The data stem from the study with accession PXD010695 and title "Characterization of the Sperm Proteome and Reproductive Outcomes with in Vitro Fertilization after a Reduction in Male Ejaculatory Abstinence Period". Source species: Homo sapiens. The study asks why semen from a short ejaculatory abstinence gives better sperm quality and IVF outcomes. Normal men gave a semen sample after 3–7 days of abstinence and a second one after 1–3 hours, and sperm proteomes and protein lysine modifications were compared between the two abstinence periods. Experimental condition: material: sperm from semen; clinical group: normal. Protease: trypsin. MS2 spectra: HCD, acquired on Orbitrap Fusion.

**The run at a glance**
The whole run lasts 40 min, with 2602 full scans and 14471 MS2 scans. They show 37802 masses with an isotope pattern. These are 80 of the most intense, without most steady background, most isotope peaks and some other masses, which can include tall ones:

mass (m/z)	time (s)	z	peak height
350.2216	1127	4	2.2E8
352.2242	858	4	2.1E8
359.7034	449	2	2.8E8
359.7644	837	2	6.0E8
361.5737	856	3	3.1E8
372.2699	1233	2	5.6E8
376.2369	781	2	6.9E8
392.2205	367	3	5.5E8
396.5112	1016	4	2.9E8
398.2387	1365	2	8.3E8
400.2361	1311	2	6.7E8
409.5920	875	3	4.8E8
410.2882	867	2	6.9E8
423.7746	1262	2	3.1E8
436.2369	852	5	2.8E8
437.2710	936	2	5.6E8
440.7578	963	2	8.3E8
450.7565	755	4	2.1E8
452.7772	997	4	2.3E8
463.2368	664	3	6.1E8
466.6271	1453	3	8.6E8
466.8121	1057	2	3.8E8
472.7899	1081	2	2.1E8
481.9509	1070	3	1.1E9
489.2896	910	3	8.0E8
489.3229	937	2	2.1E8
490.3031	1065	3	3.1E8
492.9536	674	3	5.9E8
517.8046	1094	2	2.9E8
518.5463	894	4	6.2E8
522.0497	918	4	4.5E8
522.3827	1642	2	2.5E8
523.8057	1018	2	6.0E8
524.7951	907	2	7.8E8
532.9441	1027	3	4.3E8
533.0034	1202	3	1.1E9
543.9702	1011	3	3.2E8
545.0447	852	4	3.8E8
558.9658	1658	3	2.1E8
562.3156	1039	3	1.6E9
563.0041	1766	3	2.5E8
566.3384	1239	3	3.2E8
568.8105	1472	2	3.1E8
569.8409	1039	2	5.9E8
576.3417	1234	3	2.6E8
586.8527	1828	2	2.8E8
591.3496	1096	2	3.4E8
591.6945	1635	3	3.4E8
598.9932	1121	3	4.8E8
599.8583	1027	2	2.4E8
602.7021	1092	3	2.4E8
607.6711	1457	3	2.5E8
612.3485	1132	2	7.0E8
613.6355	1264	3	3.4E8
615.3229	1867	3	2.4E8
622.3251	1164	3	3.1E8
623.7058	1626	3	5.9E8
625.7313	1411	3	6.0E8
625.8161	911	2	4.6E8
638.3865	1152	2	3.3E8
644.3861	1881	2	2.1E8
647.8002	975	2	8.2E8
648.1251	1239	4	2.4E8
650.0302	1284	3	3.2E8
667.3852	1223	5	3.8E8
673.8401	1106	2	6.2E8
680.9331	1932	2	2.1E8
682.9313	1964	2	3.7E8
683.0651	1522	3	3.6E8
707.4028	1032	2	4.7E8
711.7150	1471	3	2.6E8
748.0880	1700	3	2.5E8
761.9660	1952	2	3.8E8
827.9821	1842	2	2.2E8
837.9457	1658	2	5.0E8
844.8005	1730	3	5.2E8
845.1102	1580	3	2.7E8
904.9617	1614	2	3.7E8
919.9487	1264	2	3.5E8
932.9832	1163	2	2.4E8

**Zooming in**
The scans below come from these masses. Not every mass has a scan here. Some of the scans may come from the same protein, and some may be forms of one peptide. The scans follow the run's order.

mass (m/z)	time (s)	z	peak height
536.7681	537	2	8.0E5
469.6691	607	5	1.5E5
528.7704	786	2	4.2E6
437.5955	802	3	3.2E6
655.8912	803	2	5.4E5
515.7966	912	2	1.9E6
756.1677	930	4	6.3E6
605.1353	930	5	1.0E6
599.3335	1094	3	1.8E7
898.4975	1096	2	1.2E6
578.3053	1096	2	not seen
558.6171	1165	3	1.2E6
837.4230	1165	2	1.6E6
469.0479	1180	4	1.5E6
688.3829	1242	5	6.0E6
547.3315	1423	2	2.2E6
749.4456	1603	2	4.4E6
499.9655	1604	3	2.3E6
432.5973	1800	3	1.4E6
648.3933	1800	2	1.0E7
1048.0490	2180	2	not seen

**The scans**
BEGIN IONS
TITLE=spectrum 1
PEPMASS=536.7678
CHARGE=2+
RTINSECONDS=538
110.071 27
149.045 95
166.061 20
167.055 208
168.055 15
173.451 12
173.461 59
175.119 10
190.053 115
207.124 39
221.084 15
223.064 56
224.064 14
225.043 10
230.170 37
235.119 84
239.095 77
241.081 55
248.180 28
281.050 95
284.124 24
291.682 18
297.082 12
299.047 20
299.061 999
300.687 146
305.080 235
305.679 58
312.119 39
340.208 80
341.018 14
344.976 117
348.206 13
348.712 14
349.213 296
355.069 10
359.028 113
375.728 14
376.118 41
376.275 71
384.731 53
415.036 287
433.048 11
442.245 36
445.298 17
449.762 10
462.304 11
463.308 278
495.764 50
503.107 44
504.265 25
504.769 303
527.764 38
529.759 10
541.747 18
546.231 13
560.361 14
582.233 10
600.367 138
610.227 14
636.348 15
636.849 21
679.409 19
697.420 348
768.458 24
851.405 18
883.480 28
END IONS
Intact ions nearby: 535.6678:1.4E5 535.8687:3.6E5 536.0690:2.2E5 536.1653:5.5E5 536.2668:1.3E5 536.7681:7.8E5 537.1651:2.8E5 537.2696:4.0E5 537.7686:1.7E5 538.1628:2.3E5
Possible peptides:
1. [Acetyl]-M[Oxidation]DAPHSK[TMT6plex]	99%
Fragment ions: immonium H 110.07, b1 190.05, tag ion 230.17, b2-CH4SO 241.08, int DAP 284.12, b2 305.08, b3-CH4SO 312.12, y4-H2O²⁺ 340.21, y4²⁺ 349.21, y5-H2O²⁺ 375.73, b3 376.12, y1 376.28, y5²⁺ 384.73, y6²⁺ 442.25, y2-H2O 445.30, y2 463.31, parent-CH4SO²⁺ 504.77, parent-H2O²⁺ 527.76, b5-CH4SO 546.23, a5 582.23, y3 600.37, b5 610.23, y4-H2O 679.41, y4 697.42, y5 768.46, y6 883.48

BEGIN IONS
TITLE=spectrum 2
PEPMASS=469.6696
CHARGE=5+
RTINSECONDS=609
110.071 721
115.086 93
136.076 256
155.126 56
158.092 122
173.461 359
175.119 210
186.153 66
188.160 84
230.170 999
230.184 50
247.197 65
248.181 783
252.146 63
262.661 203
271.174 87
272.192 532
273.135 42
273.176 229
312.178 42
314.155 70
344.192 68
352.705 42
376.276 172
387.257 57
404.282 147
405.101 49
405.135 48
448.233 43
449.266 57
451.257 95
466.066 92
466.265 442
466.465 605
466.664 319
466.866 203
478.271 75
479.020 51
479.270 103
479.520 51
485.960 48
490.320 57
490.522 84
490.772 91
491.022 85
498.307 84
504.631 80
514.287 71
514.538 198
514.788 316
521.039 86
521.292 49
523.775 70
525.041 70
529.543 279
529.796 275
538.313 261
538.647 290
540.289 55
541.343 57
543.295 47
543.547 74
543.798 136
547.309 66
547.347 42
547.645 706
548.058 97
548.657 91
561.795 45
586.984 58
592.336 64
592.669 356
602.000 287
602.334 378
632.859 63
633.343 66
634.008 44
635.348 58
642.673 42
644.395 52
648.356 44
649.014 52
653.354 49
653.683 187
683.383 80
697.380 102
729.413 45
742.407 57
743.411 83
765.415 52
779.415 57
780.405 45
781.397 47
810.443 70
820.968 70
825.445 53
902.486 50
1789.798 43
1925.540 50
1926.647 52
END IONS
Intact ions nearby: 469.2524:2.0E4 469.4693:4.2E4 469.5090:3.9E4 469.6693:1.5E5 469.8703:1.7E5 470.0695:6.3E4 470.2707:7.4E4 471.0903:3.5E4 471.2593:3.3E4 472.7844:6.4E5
Possible peptides: unassigned

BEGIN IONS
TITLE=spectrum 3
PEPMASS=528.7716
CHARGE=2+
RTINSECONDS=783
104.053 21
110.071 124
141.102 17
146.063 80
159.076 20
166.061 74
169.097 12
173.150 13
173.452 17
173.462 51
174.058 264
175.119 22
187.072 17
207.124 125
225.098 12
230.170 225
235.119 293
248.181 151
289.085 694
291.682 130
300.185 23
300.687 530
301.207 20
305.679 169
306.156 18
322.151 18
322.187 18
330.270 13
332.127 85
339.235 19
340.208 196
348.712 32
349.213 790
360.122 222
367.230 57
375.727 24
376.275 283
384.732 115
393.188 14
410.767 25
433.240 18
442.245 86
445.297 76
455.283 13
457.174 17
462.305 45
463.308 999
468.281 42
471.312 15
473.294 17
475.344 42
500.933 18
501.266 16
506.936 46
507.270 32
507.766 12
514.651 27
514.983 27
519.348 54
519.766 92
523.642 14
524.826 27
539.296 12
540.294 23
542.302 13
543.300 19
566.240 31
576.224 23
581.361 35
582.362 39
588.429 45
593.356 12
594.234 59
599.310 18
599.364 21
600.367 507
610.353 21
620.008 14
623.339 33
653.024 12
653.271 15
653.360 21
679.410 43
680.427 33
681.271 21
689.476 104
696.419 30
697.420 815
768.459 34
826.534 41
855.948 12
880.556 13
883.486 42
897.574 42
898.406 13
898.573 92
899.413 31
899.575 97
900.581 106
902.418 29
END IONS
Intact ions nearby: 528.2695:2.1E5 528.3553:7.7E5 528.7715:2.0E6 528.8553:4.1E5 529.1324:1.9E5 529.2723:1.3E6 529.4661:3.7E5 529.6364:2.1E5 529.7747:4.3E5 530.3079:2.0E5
Compared with scan 1, this peptide measures about 15.99 Da lighter. Shared peaks include scan 1's y2, y3, y4, y4²⁺, y5, y5²⁺, y6 and y6²⁺. Moved by the same mass: scan 1's b1 to 174.06, b2 to 289.09, b3 to 360.12, b5 to 594.23.
Possible peptides:
1. [Acetyl]-MDAPHSK[TMT6plex]	99%
Fragment ions: immonium M 104.05, immonium H 110.07, int AP-CO 141.10, a1 146.06, int DA-CO 159.08, int AP 169.10, b1 174.06, int DA 187.07, int PH-CO 207.12, int HS 225.10, tag ion 230.17, int PH 235.12, b2 289.09, int APH 306.16, int PHS 322.15, a3 332.13, y4-H2O²⁺ 340.21, y4²⁺ 349.21, b3 360.12, y5-H2O²⁺ 375.73, y1 376.28, y5²⁺ 384.73, int APHS 393.19, y6-H2O²⁺ 433.24, y6²⁺ 442.25, y2-H2O 445.30, b4 457.17, y2 463.31, parent-H2O²⁺ 519.77, a5 566.24, b5-H2O 576.22, y3-H2O 582.36, b5 594.23, y3 600.37, a6 653.27, y4-H2O 679.41, b6 681.27, y4 697.42, y5 768.46, y6 883.49

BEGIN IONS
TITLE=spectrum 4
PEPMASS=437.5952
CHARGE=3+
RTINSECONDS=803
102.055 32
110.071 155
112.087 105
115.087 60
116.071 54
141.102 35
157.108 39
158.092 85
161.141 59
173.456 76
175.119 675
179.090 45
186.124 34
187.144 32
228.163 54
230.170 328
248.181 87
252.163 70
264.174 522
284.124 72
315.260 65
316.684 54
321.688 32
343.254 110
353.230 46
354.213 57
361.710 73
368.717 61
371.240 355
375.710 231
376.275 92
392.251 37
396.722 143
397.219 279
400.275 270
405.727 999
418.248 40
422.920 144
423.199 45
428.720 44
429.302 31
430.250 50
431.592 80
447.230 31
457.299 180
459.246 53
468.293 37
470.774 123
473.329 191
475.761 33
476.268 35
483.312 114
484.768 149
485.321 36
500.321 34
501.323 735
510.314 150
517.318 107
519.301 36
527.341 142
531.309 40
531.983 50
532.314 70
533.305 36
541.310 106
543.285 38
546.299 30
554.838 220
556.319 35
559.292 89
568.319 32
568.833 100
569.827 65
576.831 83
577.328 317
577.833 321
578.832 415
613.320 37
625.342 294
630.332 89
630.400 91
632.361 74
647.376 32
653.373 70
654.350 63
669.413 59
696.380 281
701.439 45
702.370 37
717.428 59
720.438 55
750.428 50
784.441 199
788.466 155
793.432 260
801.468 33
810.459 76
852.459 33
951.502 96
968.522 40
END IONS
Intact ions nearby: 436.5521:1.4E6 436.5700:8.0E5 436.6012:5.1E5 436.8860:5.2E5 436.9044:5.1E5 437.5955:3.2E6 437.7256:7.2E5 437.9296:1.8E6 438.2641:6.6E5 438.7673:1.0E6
Possible peptides:
1. [TMT6plex]-LGTPADRPVR	99%
Fragment ions: immonium R-NH3 112.09, y1-H2O 157.11, y1-NH3 158.09, y1 175.12, y3²⁺ 186.12, tag ion 230.17, y4²⁺ 264.17, int PAD 284.12, a1 315.26, y5²⁺ 321.69, b1 343.25, y3-H2O 353.23, y3-NH3 354.21, y3 371.24, y7-NH3²⁺ 397.22, b2 400.28, parent-H2O³⁺ 431.59, b7²⁺ 470.77, a3 473.33, y9-H2O²⁺ 475.76, b3-H2O 483.31, y9²⁺ 484.77, b3 501.32, y4-NH3 510.31, b8²⁺ 519.30, y4 527.34, b9²⁺ 568.83, y5-NH3 625.34, b5 669.41, y6-NH3 696.38, b6 784.44, y7-NH3 793.43, y7 810.46, y9-NH3 951.50, y9 968.52

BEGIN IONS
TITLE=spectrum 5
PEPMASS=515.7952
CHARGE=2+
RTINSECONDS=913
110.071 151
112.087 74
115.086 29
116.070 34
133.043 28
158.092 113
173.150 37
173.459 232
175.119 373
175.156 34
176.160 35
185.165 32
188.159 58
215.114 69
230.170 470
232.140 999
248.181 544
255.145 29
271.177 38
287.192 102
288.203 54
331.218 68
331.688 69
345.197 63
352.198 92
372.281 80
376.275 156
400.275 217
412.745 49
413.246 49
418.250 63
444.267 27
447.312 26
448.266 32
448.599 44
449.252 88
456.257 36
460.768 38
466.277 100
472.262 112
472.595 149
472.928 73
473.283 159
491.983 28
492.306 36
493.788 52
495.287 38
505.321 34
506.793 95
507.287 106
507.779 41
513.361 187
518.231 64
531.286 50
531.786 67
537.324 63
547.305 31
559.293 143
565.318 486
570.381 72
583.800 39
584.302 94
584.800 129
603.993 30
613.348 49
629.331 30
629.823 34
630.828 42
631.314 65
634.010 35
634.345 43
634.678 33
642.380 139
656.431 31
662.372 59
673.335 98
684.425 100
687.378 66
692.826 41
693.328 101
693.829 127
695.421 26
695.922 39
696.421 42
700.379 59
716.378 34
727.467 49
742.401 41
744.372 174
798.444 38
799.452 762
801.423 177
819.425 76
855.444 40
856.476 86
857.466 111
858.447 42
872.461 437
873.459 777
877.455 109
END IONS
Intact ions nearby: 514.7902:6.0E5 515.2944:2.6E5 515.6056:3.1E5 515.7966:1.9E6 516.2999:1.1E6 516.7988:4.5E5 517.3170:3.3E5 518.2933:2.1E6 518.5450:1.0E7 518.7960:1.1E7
Possible peptides:
1. [TMT6plex]-GIIGNDGR	99%
Fragment ions: immonium R-NH3 112.09, y1-NH3 158.09, y1 175.12, y2-NH3 215.11, tag ion 230.17, y2 232.14, b1 287.19, a2 372.28, b2 400.28, parent-H2O²⁺ 506.79, parent-NH3²⁺ 507.29, b3 513.36, y5 518.23, b4 570.38, y6 631.31, a5 656.43, b5 684.43, b6 799.45, b7 856.48
Likely co-fragmented peptide: [TMT6plex]-DVDNALR, 2+, precursor 516.29. Ions: y2 288.20, b2 444.27, y4 473.28, b3 559.29, b4 673.34, y6 687.38, b5 744.37

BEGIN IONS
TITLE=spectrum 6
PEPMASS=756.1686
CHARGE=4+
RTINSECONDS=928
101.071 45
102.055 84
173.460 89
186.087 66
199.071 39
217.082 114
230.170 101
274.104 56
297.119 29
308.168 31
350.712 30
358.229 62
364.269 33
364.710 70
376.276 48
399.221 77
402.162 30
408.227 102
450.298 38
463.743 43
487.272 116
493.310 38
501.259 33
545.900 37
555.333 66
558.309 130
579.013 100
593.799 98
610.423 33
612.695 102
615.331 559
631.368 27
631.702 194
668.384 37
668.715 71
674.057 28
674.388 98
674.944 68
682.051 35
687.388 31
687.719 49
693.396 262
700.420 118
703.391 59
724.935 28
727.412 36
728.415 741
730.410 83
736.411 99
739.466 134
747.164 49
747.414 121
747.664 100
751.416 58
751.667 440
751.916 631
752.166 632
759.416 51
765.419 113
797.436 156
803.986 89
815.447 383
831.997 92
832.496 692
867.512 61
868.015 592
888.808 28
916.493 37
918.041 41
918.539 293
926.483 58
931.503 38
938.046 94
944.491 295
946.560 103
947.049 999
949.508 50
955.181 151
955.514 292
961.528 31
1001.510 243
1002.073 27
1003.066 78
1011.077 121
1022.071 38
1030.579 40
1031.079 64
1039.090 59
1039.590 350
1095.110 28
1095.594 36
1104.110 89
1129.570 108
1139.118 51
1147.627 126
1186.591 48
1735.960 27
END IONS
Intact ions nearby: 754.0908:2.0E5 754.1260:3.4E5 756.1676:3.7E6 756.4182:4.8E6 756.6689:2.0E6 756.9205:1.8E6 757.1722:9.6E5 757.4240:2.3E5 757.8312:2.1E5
Possible peptides:
1. [TMT6plex]-QEAGISEGQGTAGEEEEK[TMT6plex]K[TMT6plex]K[TMT6plex]	99%
Fragment ions: immonium Q 101.07, immonium E 102.06, int GQ 186.09, int SE-H2O 199.07, int SE 217.08, tag ion 230.17, int SEG 274.10, b1 358.23, y3³⁺ 364.27, y1 376.28, int SEGQ 402.16, y5³⁺ 450.30, b2 487.27, y6³⁺ 493.31, y3²⁺ 545.90, y8³⁺ 555.33, b3 558.31, y9³⁺ 579.01, y4²⁺ 610.42, y10³⁺ 612.70, b4 615.33, y11³⁺ 631.70, y12³⁺ 674.39, y5²⁺ 674.94, y13³⁺ 693.40, a5 700.42, b5 728.42, y14³⁺ 736.41, y6²⁺ 739.47, parent-H2O⁴⁺ 751.67, parent-NH3⁴⁺ 751.92, parent-NH3⁴⁺ iso1 752.17, y15³⁺ 765.42, b6-H2O 797.44, y7²⁺ 803.99, b6 815.45, y8²⁺ 832.50, y9²⁺ 868.02, y19³⁺ 888.81, a7 916.49, y10²⁺ 918.54, b7-H2O 926.48, y11-H2O²⁺ 938.05, b7 944.49, y11²⁺ 947.05, b8 1001.51, y12-H2O²⁺ 1002.07, y12²⁺ 1011.08, y13-H2O²⁺ 1030.58, y13-NH3²⁺ 1031.08, y13²⁺ 1039.59, y14-H2O²⁺ 1095.11, y14-NH3²⁺ 1095.59, y14²⁺ 1104.11, b9 1129.57, y15-NH3²⁺ 1139.12, y15²⁺ 1147.63, b10 1186.59

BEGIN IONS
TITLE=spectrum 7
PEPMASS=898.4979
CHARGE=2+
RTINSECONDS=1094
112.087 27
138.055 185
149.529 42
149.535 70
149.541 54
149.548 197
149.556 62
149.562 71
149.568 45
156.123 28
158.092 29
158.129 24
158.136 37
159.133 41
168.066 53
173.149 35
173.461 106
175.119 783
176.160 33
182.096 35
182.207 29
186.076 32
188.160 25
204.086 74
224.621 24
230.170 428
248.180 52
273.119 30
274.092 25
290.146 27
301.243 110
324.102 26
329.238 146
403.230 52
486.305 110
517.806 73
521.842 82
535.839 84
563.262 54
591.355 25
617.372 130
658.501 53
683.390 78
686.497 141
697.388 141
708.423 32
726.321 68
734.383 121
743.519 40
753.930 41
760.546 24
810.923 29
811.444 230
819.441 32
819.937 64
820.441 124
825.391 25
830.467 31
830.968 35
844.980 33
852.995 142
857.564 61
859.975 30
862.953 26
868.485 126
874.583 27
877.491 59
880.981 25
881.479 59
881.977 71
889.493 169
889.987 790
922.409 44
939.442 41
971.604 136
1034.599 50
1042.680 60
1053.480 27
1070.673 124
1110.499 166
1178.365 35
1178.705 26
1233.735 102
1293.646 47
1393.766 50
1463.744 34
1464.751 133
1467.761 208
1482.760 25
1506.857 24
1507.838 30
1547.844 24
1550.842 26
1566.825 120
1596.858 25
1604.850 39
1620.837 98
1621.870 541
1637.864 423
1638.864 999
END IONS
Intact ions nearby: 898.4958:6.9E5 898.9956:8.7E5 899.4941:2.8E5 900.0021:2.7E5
Possible peptides:
1. [TMT6plex]-VK[TMT6plex]GNNVYC[Carbamidomethyl]LDR	99%
Fragment ions: immonium R-NH3 112.09, y1-NH3 158.09, y1 175.12, tag ion 230.17, y2-NH3 273.12, y2 290.15, a1 301.24, int YC[Carbamidomethyl] 324.10, b1 329.24, y3 403.23, b5²⁺ 486.31, b6²⁺ 535.84, y4 563.26, b7²⁺ 617.37, a2 658.50, b2 686.50, b8²⁺ 697.39, y5 726.32, y10²⁺ 734.38, b3 743.52, b9²⁺ 753.93, b10²⁺ 811.44, y6 825.39, b4 857.56, parent-H2O²⁺ 889.49, parent-NH3²⁺ 889.99, y7-NH3 922.41, y7 939.44, b5 971.60, a6 1042.68, y8 1053.48, b6 1070.67, y9 1110.50, b7 1233.74, b8 1393.77, y10 1467.76, b9 1506.86, b10-NH3 1604.85, b10 1621.87

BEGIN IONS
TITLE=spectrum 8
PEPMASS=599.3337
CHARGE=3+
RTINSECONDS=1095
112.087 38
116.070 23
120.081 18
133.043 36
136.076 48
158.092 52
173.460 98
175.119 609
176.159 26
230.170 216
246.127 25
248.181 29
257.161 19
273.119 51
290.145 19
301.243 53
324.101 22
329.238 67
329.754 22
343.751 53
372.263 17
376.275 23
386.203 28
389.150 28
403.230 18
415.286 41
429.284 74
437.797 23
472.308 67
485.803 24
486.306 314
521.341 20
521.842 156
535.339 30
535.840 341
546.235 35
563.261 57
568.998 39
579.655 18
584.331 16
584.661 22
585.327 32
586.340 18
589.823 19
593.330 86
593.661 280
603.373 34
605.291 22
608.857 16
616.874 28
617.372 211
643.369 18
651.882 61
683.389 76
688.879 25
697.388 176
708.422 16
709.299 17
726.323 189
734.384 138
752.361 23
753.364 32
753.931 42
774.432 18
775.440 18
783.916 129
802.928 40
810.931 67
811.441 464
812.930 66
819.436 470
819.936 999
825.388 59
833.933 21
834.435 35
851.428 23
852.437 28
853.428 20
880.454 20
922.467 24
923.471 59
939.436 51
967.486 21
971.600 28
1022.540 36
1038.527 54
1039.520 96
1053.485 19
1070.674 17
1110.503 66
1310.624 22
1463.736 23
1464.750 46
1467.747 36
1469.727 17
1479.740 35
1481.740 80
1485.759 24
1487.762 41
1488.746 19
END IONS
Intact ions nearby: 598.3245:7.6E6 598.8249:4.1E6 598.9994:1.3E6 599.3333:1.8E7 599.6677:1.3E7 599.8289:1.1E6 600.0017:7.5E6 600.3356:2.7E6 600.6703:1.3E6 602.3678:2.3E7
Same neutral mass as scan 7, at another charge and at about the same time. Shared peaks include scan 7's y4, y5, y6, y7, y8, y9, y10 and y10²⁺.
Possible peptides:
1. [TMT6plex]-VK[TMT6plex]GNNVYC[Carbamidomethyl]LDR	99%
Fragment ions: immonium R-NH3 112.09, immonium C(cam) 133.04, immonium Y 136.08, y1-NH3 158.09, y1 175.12, tag ion 230.17, y2-NH3 273.12, y2 290.15, a1 301.24, int YC[Carbamidomethyl] 324.10, b1 329.24, b2²⁺ 343.75, b3²⁺ 372.26, y3-NH3 386.20, int C[Carbamidomethyl]LD 389.15, y3 403.23, int K[TMT6plex]G 415.29, b4²⁺ 429.28, b5²⁺ 486.31, b6²⁺ 535.84, y4-NH3 546.24, y4 563.26, parent-H2O³⁺ 593.33, parent-NH3³⁺ 593.66, b7-NH3²⁺ 608.86, b7²⁺ 617.37, int K[TMT6plex]GNN 643.37, b8-NH3²⁺ 688.88, b8²⁺ 697.39, y5-NH3 709.30, y5 726.32, y10²⁺ 734.38, b9²⁺ 753.93, b10-NH3²⁺ 802.93, b10²⁺ 811.44, y6 825.39, y7 939.44, b5 971.60, y8 1053.49, b6 1070.67, y9 1110.50, y10 1467.75

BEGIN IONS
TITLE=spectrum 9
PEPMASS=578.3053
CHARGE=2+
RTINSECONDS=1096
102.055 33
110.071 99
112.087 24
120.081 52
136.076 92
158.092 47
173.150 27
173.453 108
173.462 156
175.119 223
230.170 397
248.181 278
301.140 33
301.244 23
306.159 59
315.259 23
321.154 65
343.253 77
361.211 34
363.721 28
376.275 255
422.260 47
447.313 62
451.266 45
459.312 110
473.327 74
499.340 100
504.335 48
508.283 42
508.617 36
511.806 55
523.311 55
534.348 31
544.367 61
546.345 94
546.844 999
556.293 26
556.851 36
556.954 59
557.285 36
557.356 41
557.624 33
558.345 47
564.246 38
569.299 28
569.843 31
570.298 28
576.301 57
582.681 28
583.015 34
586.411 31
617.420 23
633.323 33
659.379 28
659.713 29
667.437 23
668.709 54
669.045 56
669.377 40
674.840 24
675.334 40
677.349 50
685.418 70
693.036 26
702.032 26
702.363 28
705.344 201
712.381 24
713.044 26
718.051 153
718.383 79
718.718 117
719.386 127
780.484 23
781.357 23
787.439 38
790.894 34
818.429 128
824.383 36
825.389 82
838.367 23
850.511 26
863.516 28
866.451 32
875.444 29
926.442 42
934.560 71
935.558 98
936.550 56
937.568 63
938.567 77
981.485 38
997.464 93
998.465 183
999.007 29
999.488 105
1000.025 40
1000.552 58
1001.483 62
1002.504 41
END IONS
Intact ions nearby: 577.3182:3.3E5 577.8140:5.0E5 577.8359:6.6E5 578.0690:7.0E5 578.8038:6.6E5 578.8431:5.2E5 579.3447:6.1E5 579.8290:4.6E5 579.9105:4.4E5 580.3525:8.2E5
Possible peptides:
1. [TMT6plex]-TMNEIYR	90%
Fragment ions: immonium E 102.06, immonium R-NH3 112.09, immonium Y 136.08, y1-NH3 158.09, y1 175.12, tag ion 230.17, y2-NH3 321.15, y3 451.27, parent-H2O²⁺ 569.30, b3 576.30, a4 677.35, b4 705.34, b5 818.43, y6 825.39, b6 981.49

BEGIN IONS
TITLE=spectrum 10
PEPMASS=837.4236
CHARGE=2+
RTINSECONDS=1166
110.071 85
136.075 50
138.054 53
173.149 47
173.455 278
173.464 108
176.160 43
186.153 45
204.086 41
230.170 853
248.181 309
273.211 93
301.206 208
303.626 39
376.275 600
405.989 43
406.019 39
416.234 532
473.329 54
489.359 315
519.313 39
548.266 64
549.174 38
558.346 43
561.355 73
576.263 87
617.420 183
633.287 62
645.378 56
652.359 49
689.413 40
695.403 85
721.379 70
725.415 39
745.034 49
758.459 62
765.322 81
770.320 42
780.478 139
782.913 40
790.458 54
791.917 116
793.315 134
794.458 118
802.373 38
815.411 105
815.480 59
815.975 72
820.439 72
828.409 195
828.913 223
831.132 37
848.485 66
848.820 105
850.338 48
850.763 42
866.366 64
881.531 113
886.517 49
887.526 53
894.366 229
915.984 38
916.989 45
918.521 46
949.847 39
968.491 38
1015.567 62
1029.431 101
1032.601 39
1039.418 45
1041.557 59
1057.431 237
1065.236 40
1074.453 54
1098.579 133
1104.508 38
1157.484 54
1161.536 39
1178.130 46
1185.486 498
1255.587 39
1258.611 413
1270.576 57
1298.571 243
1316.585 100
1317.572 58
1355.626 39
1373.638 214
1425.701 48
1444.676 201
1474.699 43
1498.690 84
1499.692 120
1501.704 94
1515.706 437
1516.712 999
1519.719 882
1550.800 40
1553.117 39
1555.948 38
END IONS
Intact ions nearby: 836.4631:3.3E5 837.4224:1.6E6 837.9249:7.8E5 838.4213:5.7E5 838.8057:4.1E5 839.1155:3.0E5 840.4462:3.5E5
Possible peptides:
1. [TMT6plex]-ADC[Carbamidomethyl]GC[Carbamidomethyl]TYQLK[TMT6plex]	99%
Fragment ions: immonium Y 136.08, tag ion 230.17, a1 273.21, b1 301.21, y1 376.28, b2 416.23, y2 489.36, a3 548.27, b3 576.26, y3 617.42, b4 633.29, a5 765.32, y4 780.48, b5 793.32, parent-H2O²⁺ 828.41, parent-NH3²⁺ 828.91, a6 866.37, y5 881.53, b6 894.37, a7 1029.43, b7-H2O 1039.42, y6 1041.56, b7 1057.43, y7 1098.58, a8 1157.48, b8 1185.49, y8 1258.61, a9 1270.58, b9 1298.57, y9-H2O 1355.63, y9 1373.64

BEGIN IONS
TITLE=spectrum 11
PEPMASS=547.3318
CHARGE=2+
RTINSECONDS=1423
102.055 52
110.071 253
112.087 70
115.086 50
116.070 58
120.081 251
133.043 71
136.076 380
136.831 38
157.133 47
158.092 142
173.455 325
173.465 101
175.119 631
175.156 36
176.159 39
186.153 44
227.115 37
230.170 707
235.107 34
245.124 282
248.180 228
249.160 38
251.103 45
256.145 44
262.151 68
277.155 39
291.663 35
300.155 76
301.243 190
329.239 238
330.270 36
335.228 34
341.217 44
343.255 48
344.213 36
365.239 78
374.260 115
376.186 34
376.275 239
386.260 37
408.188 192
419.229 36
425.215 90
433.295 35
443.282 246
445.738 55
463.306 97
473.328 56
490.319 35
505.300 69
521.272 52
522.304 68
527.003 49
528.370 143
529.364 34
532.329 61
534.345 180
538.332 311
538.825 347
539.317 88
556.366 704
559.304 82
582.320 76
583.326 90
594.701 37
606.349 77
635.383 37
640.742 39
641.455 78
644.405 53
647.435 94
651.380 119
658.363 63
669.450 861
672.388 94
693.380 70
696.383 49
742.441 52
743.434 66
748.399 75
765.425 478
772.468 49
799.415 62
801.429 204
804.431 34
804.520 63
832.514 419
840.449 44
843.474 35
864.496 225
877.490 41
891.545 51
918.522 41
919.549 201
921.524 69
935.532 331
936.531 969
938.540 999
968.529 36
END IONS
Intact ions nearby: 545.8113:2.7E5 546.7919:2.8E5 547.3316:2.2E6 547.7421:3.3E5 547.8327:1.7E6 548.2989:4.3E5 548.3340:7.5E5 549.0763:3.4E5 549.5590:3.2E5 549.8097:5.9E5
Possible peptides:
1. [TMT6plex]-VNLLYSR	99%
Fragment ions: immonium R-NH3 112.09, immonium Y 136.08, y1-NH3 158.09, y1 175.12, tag ion 230.17, y2-NH3 245.12, int LY-CO 249.16, int YS 251.10, y2 262.15, int LY 277.16, a1 301.24, b1 329.24, int NLL 341.22, y3-NH3 408.19, y3 425.22, b2 443.28, y4-NH3 521.27, a3 528.37, parent-H2O²⁺ 538.33, b3 556.37, a4 641.46, y5 651.38, b4 669.45, y6-NH3 748.40, y6 765.43, a5 804.52, b5 832.51, a6 891.55, b6 919.55

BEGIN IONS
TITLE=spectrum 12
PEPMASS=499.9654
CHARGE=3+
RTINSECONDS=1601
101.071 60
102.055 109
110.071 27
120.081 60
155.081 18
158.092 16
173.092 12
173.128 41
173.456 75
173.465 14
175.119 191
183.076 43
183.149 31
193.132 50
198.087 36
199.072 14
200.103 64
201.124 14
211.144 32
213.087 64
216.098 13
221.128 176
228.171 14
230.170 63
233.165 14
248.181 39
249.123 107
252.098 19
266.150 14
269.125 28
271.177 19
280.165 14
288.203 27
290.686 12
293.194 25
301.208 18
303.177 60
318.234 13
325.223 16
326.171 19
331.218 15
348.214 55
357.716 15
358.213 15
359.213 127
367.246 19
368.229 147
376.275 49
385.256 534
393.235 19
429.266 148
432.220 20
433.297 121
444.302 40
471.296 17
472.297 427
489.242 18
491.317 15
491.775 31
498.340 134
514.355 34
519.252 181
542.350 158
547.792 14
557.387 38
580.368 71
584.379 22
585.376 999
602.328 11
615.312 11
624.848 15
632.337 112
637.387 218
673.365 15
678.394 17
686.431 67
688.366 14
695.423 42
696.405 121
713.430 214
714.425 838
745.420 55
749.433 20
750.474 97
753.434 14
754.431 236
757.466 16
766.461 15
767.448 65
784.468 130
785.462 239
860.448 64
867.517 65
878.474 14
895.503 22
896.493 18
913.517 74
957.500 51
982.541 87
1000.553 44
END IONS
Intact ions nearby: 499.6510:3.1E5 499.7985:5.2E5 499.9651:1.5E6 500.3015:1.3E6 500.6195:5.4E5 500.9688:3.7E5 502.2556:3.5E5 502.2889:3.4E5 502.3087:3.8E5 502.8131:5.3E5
Possible peptides:
1. [TMT6plex]-ELLEAQSIPLR	99%
Fragment ions: immonium Q 101.07, immonium E 102.06, y1-NH3 158.09, int SI-CO 173.13, y1 175.12, int IP-CO 183.15, y3²⁺ 193.13, int QS-H2O 198.09, int AQ 200.10, int SI 201.12, int IP 211.14, int QS 216.10, tag ion 230.17, y2-NH3 271.18, y2 288.20, a1 331.22, y6-H2O²⁺ 348.21, b1 359.21, y3-H2O 367.25, y3-NH3 368.23, y3 385.26, a2 444.30, b2 472.30, y4 498.34, a3 557.39, b3 585.38, a4 686.43, y6-H2O 695.42, y6 713.43, b4 714.43, a5 757.47, y7-H2O 766.46, b5-H2O 767.45, y7 784.47, b5 785.46, b6-H2O 895.50, b6-NH3 896.49, b6 913.52, b7-H2O 982.54, b7 1000.55

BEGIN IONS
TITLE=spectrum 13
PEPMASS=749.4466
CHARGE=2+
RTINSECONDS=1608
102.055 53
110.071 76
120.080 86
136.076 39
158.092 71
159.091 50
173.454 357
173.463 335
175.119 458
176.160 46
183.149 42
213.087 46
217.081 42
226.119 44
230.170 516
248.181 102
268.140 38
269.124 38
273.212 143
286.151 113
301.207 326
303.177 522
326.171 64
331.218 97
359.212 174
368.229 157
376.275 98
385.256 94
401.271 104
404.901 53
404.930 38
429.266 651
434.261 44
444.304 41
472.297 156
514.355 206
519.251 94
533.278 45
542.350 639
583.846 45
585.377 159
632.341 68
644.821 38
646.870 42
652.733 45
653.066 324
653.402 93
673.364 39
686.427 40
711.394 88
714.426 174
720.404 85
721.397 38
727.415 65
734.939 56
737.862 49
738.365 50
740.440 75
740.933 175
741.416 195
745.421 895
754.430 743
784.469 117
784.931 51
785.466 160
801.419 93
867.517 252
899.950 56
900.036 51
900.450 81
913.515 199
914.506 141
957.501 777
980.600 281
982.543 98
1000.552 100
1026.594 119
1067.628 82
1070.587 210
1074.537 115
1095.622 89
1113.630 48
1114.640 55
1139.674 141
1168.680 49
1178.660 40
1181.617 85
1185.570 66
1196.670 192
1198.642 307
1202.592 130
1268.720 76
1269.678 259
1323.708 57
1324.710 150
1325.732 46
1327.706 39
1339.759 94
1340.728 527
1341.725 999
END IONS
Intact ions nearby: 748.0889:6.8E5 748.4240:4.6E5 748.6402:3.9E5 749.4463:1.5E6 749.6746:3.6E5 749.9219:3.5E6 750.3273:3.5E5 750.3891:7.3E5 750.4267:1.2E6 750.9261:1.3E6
The same neutral mass as scan 12, at another charge and at about the same time. Recurring here: scan 12's b3, b4, b5, b6, b7, y1, y3 and y7.
Possible peptides:
1. [TMT6plex]-ELLEAQSIPLR	99%
Fragment ions: immonium E 102.06, y1-NH3 158.09, y1 175.12, tag ion 230.17, a1 331.22, b1 359.21, y3-NH3 368.23, y3 385.26, a2 444.30, b2 472.30, b3 585.38, a4 686.43, b4 714.43, parent-H2O²⁺ 740.44, parent-NH3²⁺ 740.93, y7 784.47, b5 785.47, b6 913.52, b7-H2O 982.54, b7 1000.55, y9 1026.59, b8-H2O 1095.62, b8 1113.63, b8 iso1 1114.64, y10 1139.67

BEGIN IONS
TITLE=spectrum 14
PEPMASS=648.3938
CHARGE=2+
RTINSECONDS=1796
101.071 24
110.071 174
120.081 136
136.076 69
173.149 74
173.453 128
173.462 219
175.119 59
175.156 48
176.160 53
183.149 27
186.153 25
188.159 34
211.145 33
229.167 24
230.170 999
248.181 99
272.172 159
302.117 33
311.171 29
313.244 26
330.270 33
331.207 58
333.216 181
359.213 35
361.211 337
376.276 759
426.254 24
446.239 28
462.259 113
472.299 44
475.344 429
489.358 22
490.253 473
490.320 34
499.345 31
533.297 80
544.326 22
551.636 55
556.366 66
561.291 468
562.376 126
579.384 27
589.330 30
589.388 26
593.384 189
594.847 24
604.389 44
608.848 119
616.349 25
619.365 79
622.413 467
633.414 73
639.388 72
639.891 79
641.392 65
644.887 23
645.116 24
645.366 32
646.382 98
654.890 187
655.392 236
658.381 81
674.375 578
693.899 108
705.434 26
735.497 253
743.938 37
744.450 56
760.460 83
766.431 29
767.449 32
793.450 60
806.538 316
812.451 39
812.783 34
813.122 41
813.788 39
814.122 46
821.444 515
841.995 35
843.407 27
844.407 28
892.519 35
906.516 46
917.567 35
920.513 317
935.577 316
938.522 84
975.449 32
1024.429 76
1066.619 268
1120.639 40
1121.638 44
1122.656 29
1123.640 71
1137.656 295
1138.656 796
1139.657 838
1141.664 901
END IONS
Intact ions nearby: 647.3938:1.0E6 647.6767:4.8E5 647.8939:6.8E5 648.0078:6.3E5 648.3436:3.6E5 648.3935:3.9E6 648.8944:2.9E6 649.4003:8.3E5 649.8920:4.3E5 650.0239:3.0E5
Possible peptides:
1. [TMT6plex]-MEALFVK[TMT6plex]	99%
Fragment ions: immonium F 120.08, tag ion 230.17, a1 333.22, b1 361.21, y1 376.28, a2 462.26, y2 475.34, b2 490.25, a3 533.30, b3 561.29, y3 622.41, parent-H2O²⁺ 639.39, parent-H2O²⁺ iso1 639.89, a4 646.38, b4 674.38, y4 735.50, a5 793.45, y5 806.54, b5 821.44, a6 892.52, y6-H2O 917.57, b6 920.51, y6 935.58

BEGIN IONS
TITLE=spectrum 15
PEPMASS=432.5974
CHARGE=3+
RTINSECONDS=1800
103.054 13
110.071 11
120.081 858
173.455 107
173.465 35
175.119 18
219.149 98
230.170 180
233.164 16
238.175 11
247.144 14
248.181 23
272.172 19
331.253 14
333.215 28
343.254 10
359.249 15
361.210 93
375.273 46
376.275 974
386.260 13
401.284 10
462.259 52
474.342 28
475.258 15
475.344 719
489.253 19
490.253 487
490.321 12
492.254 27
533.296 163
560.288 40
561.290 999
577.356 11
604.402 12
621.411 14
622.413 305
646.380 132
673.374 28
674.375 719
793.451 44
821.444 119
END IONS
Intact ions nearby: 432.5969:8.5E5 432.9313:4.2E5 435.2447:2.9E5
Same neutral mass as scan 14, in a different charge state and at about the same time. The peaks in common include that scan's b1, b2, b3, b4, b5, y1, y2 and y3.
Possible peptides:
1. [TMT6plex]-MEALFVK[TMT6plex]	99%
Fragment ions: immonium F 120.08, int FV-CO 219.15, tag ion 230.17, y2²⁺ 238.18, int FV 247.14, a1 333.22, y1-NH3 359.25, b1 361.21, y1 376.28, a2 462.26, y2 475.34, b2 490.25, a3 533.30, b3 561.29, y3-H2O 604.40, y3 622.41, a4 646.38, b4 674.38, a5 793.45, b5 821.44

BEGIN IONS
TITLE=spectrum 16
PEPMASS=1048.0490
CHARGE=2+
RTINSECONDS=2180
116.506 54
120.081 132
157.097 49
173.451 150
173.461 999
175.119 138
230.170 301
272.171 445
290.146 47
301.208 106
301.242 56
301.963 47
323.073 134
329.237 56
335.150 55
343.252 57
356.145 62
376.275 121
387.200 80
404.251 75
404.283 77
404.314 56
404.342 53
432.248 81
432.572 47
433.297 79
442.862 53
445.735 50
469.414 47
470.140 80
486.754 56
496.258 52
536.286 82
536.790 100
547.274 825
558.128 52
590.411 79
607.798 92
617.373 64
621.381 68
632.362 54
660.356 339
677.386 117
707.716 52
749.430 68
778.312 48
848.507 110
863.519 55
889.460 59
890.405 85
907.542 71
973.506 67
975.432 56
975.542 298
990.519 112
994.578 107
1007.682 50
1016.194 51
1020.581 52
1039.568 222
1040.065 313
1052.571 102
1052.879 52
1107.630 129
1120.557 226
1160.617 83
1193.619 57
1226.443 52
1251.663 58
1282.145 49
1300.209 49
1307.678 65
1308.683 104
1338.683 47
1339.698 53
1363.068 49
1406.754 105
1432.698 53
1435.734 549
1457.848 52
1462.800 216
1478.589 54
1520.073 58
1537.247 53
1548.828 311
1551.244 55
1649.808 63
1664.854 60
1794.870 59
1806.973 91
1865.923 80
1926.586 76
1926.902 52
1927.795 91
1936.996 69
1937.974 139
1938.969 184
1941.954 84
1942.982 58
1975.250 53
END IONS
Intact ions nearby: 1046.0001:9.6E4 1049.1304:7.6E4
Possible peptides:
1. [TMT6plex]-AMDLPSFEPAFLVLC[Carbamidomethyl]R	99%
Fragment ions: immonium F 120.08, y1 175.12, tag ion 230.17, b1 301.21, y2 335.15, a2 404.25, b2 432.25, b3 547.27, a4 632.36, b4 660.36, b7-H2O 973.51, y8 975.54, b8 1120.56, y10 1251.66, y11 1338.68, b11 1435.73, y13 1548.83, y15 1794.87
Likely co-fragmented peptide: [TMT6plex]-ENENSSPVAGAFGVFSTISTAVQSTGK[TMT6plex], 3+, precursor 1048.55. Ions: y1 376.28, y2 433.30, y4 621.38, y6 848.51, b6 890.41, b12 1432.70

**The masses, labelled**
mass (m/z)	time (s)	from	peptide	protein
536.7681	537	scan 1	[Acetyl]-M[Oxidation]DAPHSK[TMT6plex]	FBXO6
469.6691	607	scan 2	unknown	-
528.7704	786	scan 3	[Acetyl]-MDAPHSK[TMT6plex]	FBXO6
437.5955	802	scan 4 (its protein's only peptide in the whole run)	[TMT6plex]-LGTPADRPVR	PCYT1B (rests on one peptide)
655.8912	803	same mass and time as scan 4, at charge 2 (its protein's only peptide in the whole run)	[TMT6plex]-LGTPADRPVR	PCYT1B (rests on one peptide)
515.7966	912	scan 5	[TMT6plex]-GIIGNDGR	CLUH
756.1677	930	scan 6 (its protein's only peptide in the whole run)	[TMT6plex]-QEAGISEGQGTAGEEEEK[TMT6plex]K[TMT6plex]K[TMT6plex]	DENR (rests on one peptide)
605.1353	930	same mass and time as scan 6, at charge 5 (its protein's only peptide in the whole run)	[TMT6plex]-QEAGISEGQGTAGEEEEK[TMT6plex]K[TMT6plex]K[TMT6plex]	DENR (rests on one peptide)
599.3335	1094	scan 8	[TMT6plex]-VK[TMT6plex]GNNVYC[Carbamidomethyl]LDR	COPA
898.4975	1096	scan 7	[TMT6plex]-VK[TMT6plex]GNNVYC[Carbamidomethyl]LDR	COPA
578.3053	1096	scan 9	[TMT6plex]-TMNEIYR	CLUH
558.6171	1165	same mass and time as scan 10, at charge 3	[TMT6plex]-ADC[Carbamidomethyl]GC[Carbamidomethyl]TYQLK[TMT6plex]	FBXO6
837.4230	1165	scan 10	[TMT6plex]-ADC[Carbamidomethyl]GC[Carbamidomethyl]TYQLK[TMT6plex]	FBXO6
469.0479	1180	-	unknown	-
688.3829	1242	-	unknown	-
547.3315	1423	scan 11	[TMT6plex]-VNLLYSR	ECH1
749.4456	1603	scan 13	[TMT6plex]-ELLEAQSIPLR	AK7
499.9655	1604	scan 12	[TMT6plex]-ELLEAQSIPLR	AK7
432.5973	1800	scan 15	[TMT6plex]-MEALFVK[TMT6plex]	AK7
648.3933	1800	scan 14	[TMT6plex]-MEALFVK[TMT6plex]	AK7
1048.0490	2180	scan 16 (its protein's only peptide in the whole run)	[TMT6plex]-AMDLPSFEPAFLVLC[Carbamidomethyl]R	MAP3K4 (rests on one peptide)

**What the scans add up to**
- Scans 1, 3 and 10: 2 peptides of F-box only protein 6 (FBXO6, Q9NRD1). These scans cover residues 1-7 and 175-184 of its 293 residues.
- Scans 5 and 9: 2 peptides of Clustered mitochondria protein homolog (CLUH, O75153). These scans cover residues 553-560 and 1207-1213 of its 1309 residues.
- Scans 12, 13, 14 and 15: 2 peptides of Adenylate kinase 7 (AK7, Q96M32). These scans cover residues 329-335 and 671-681 of its 723 residues.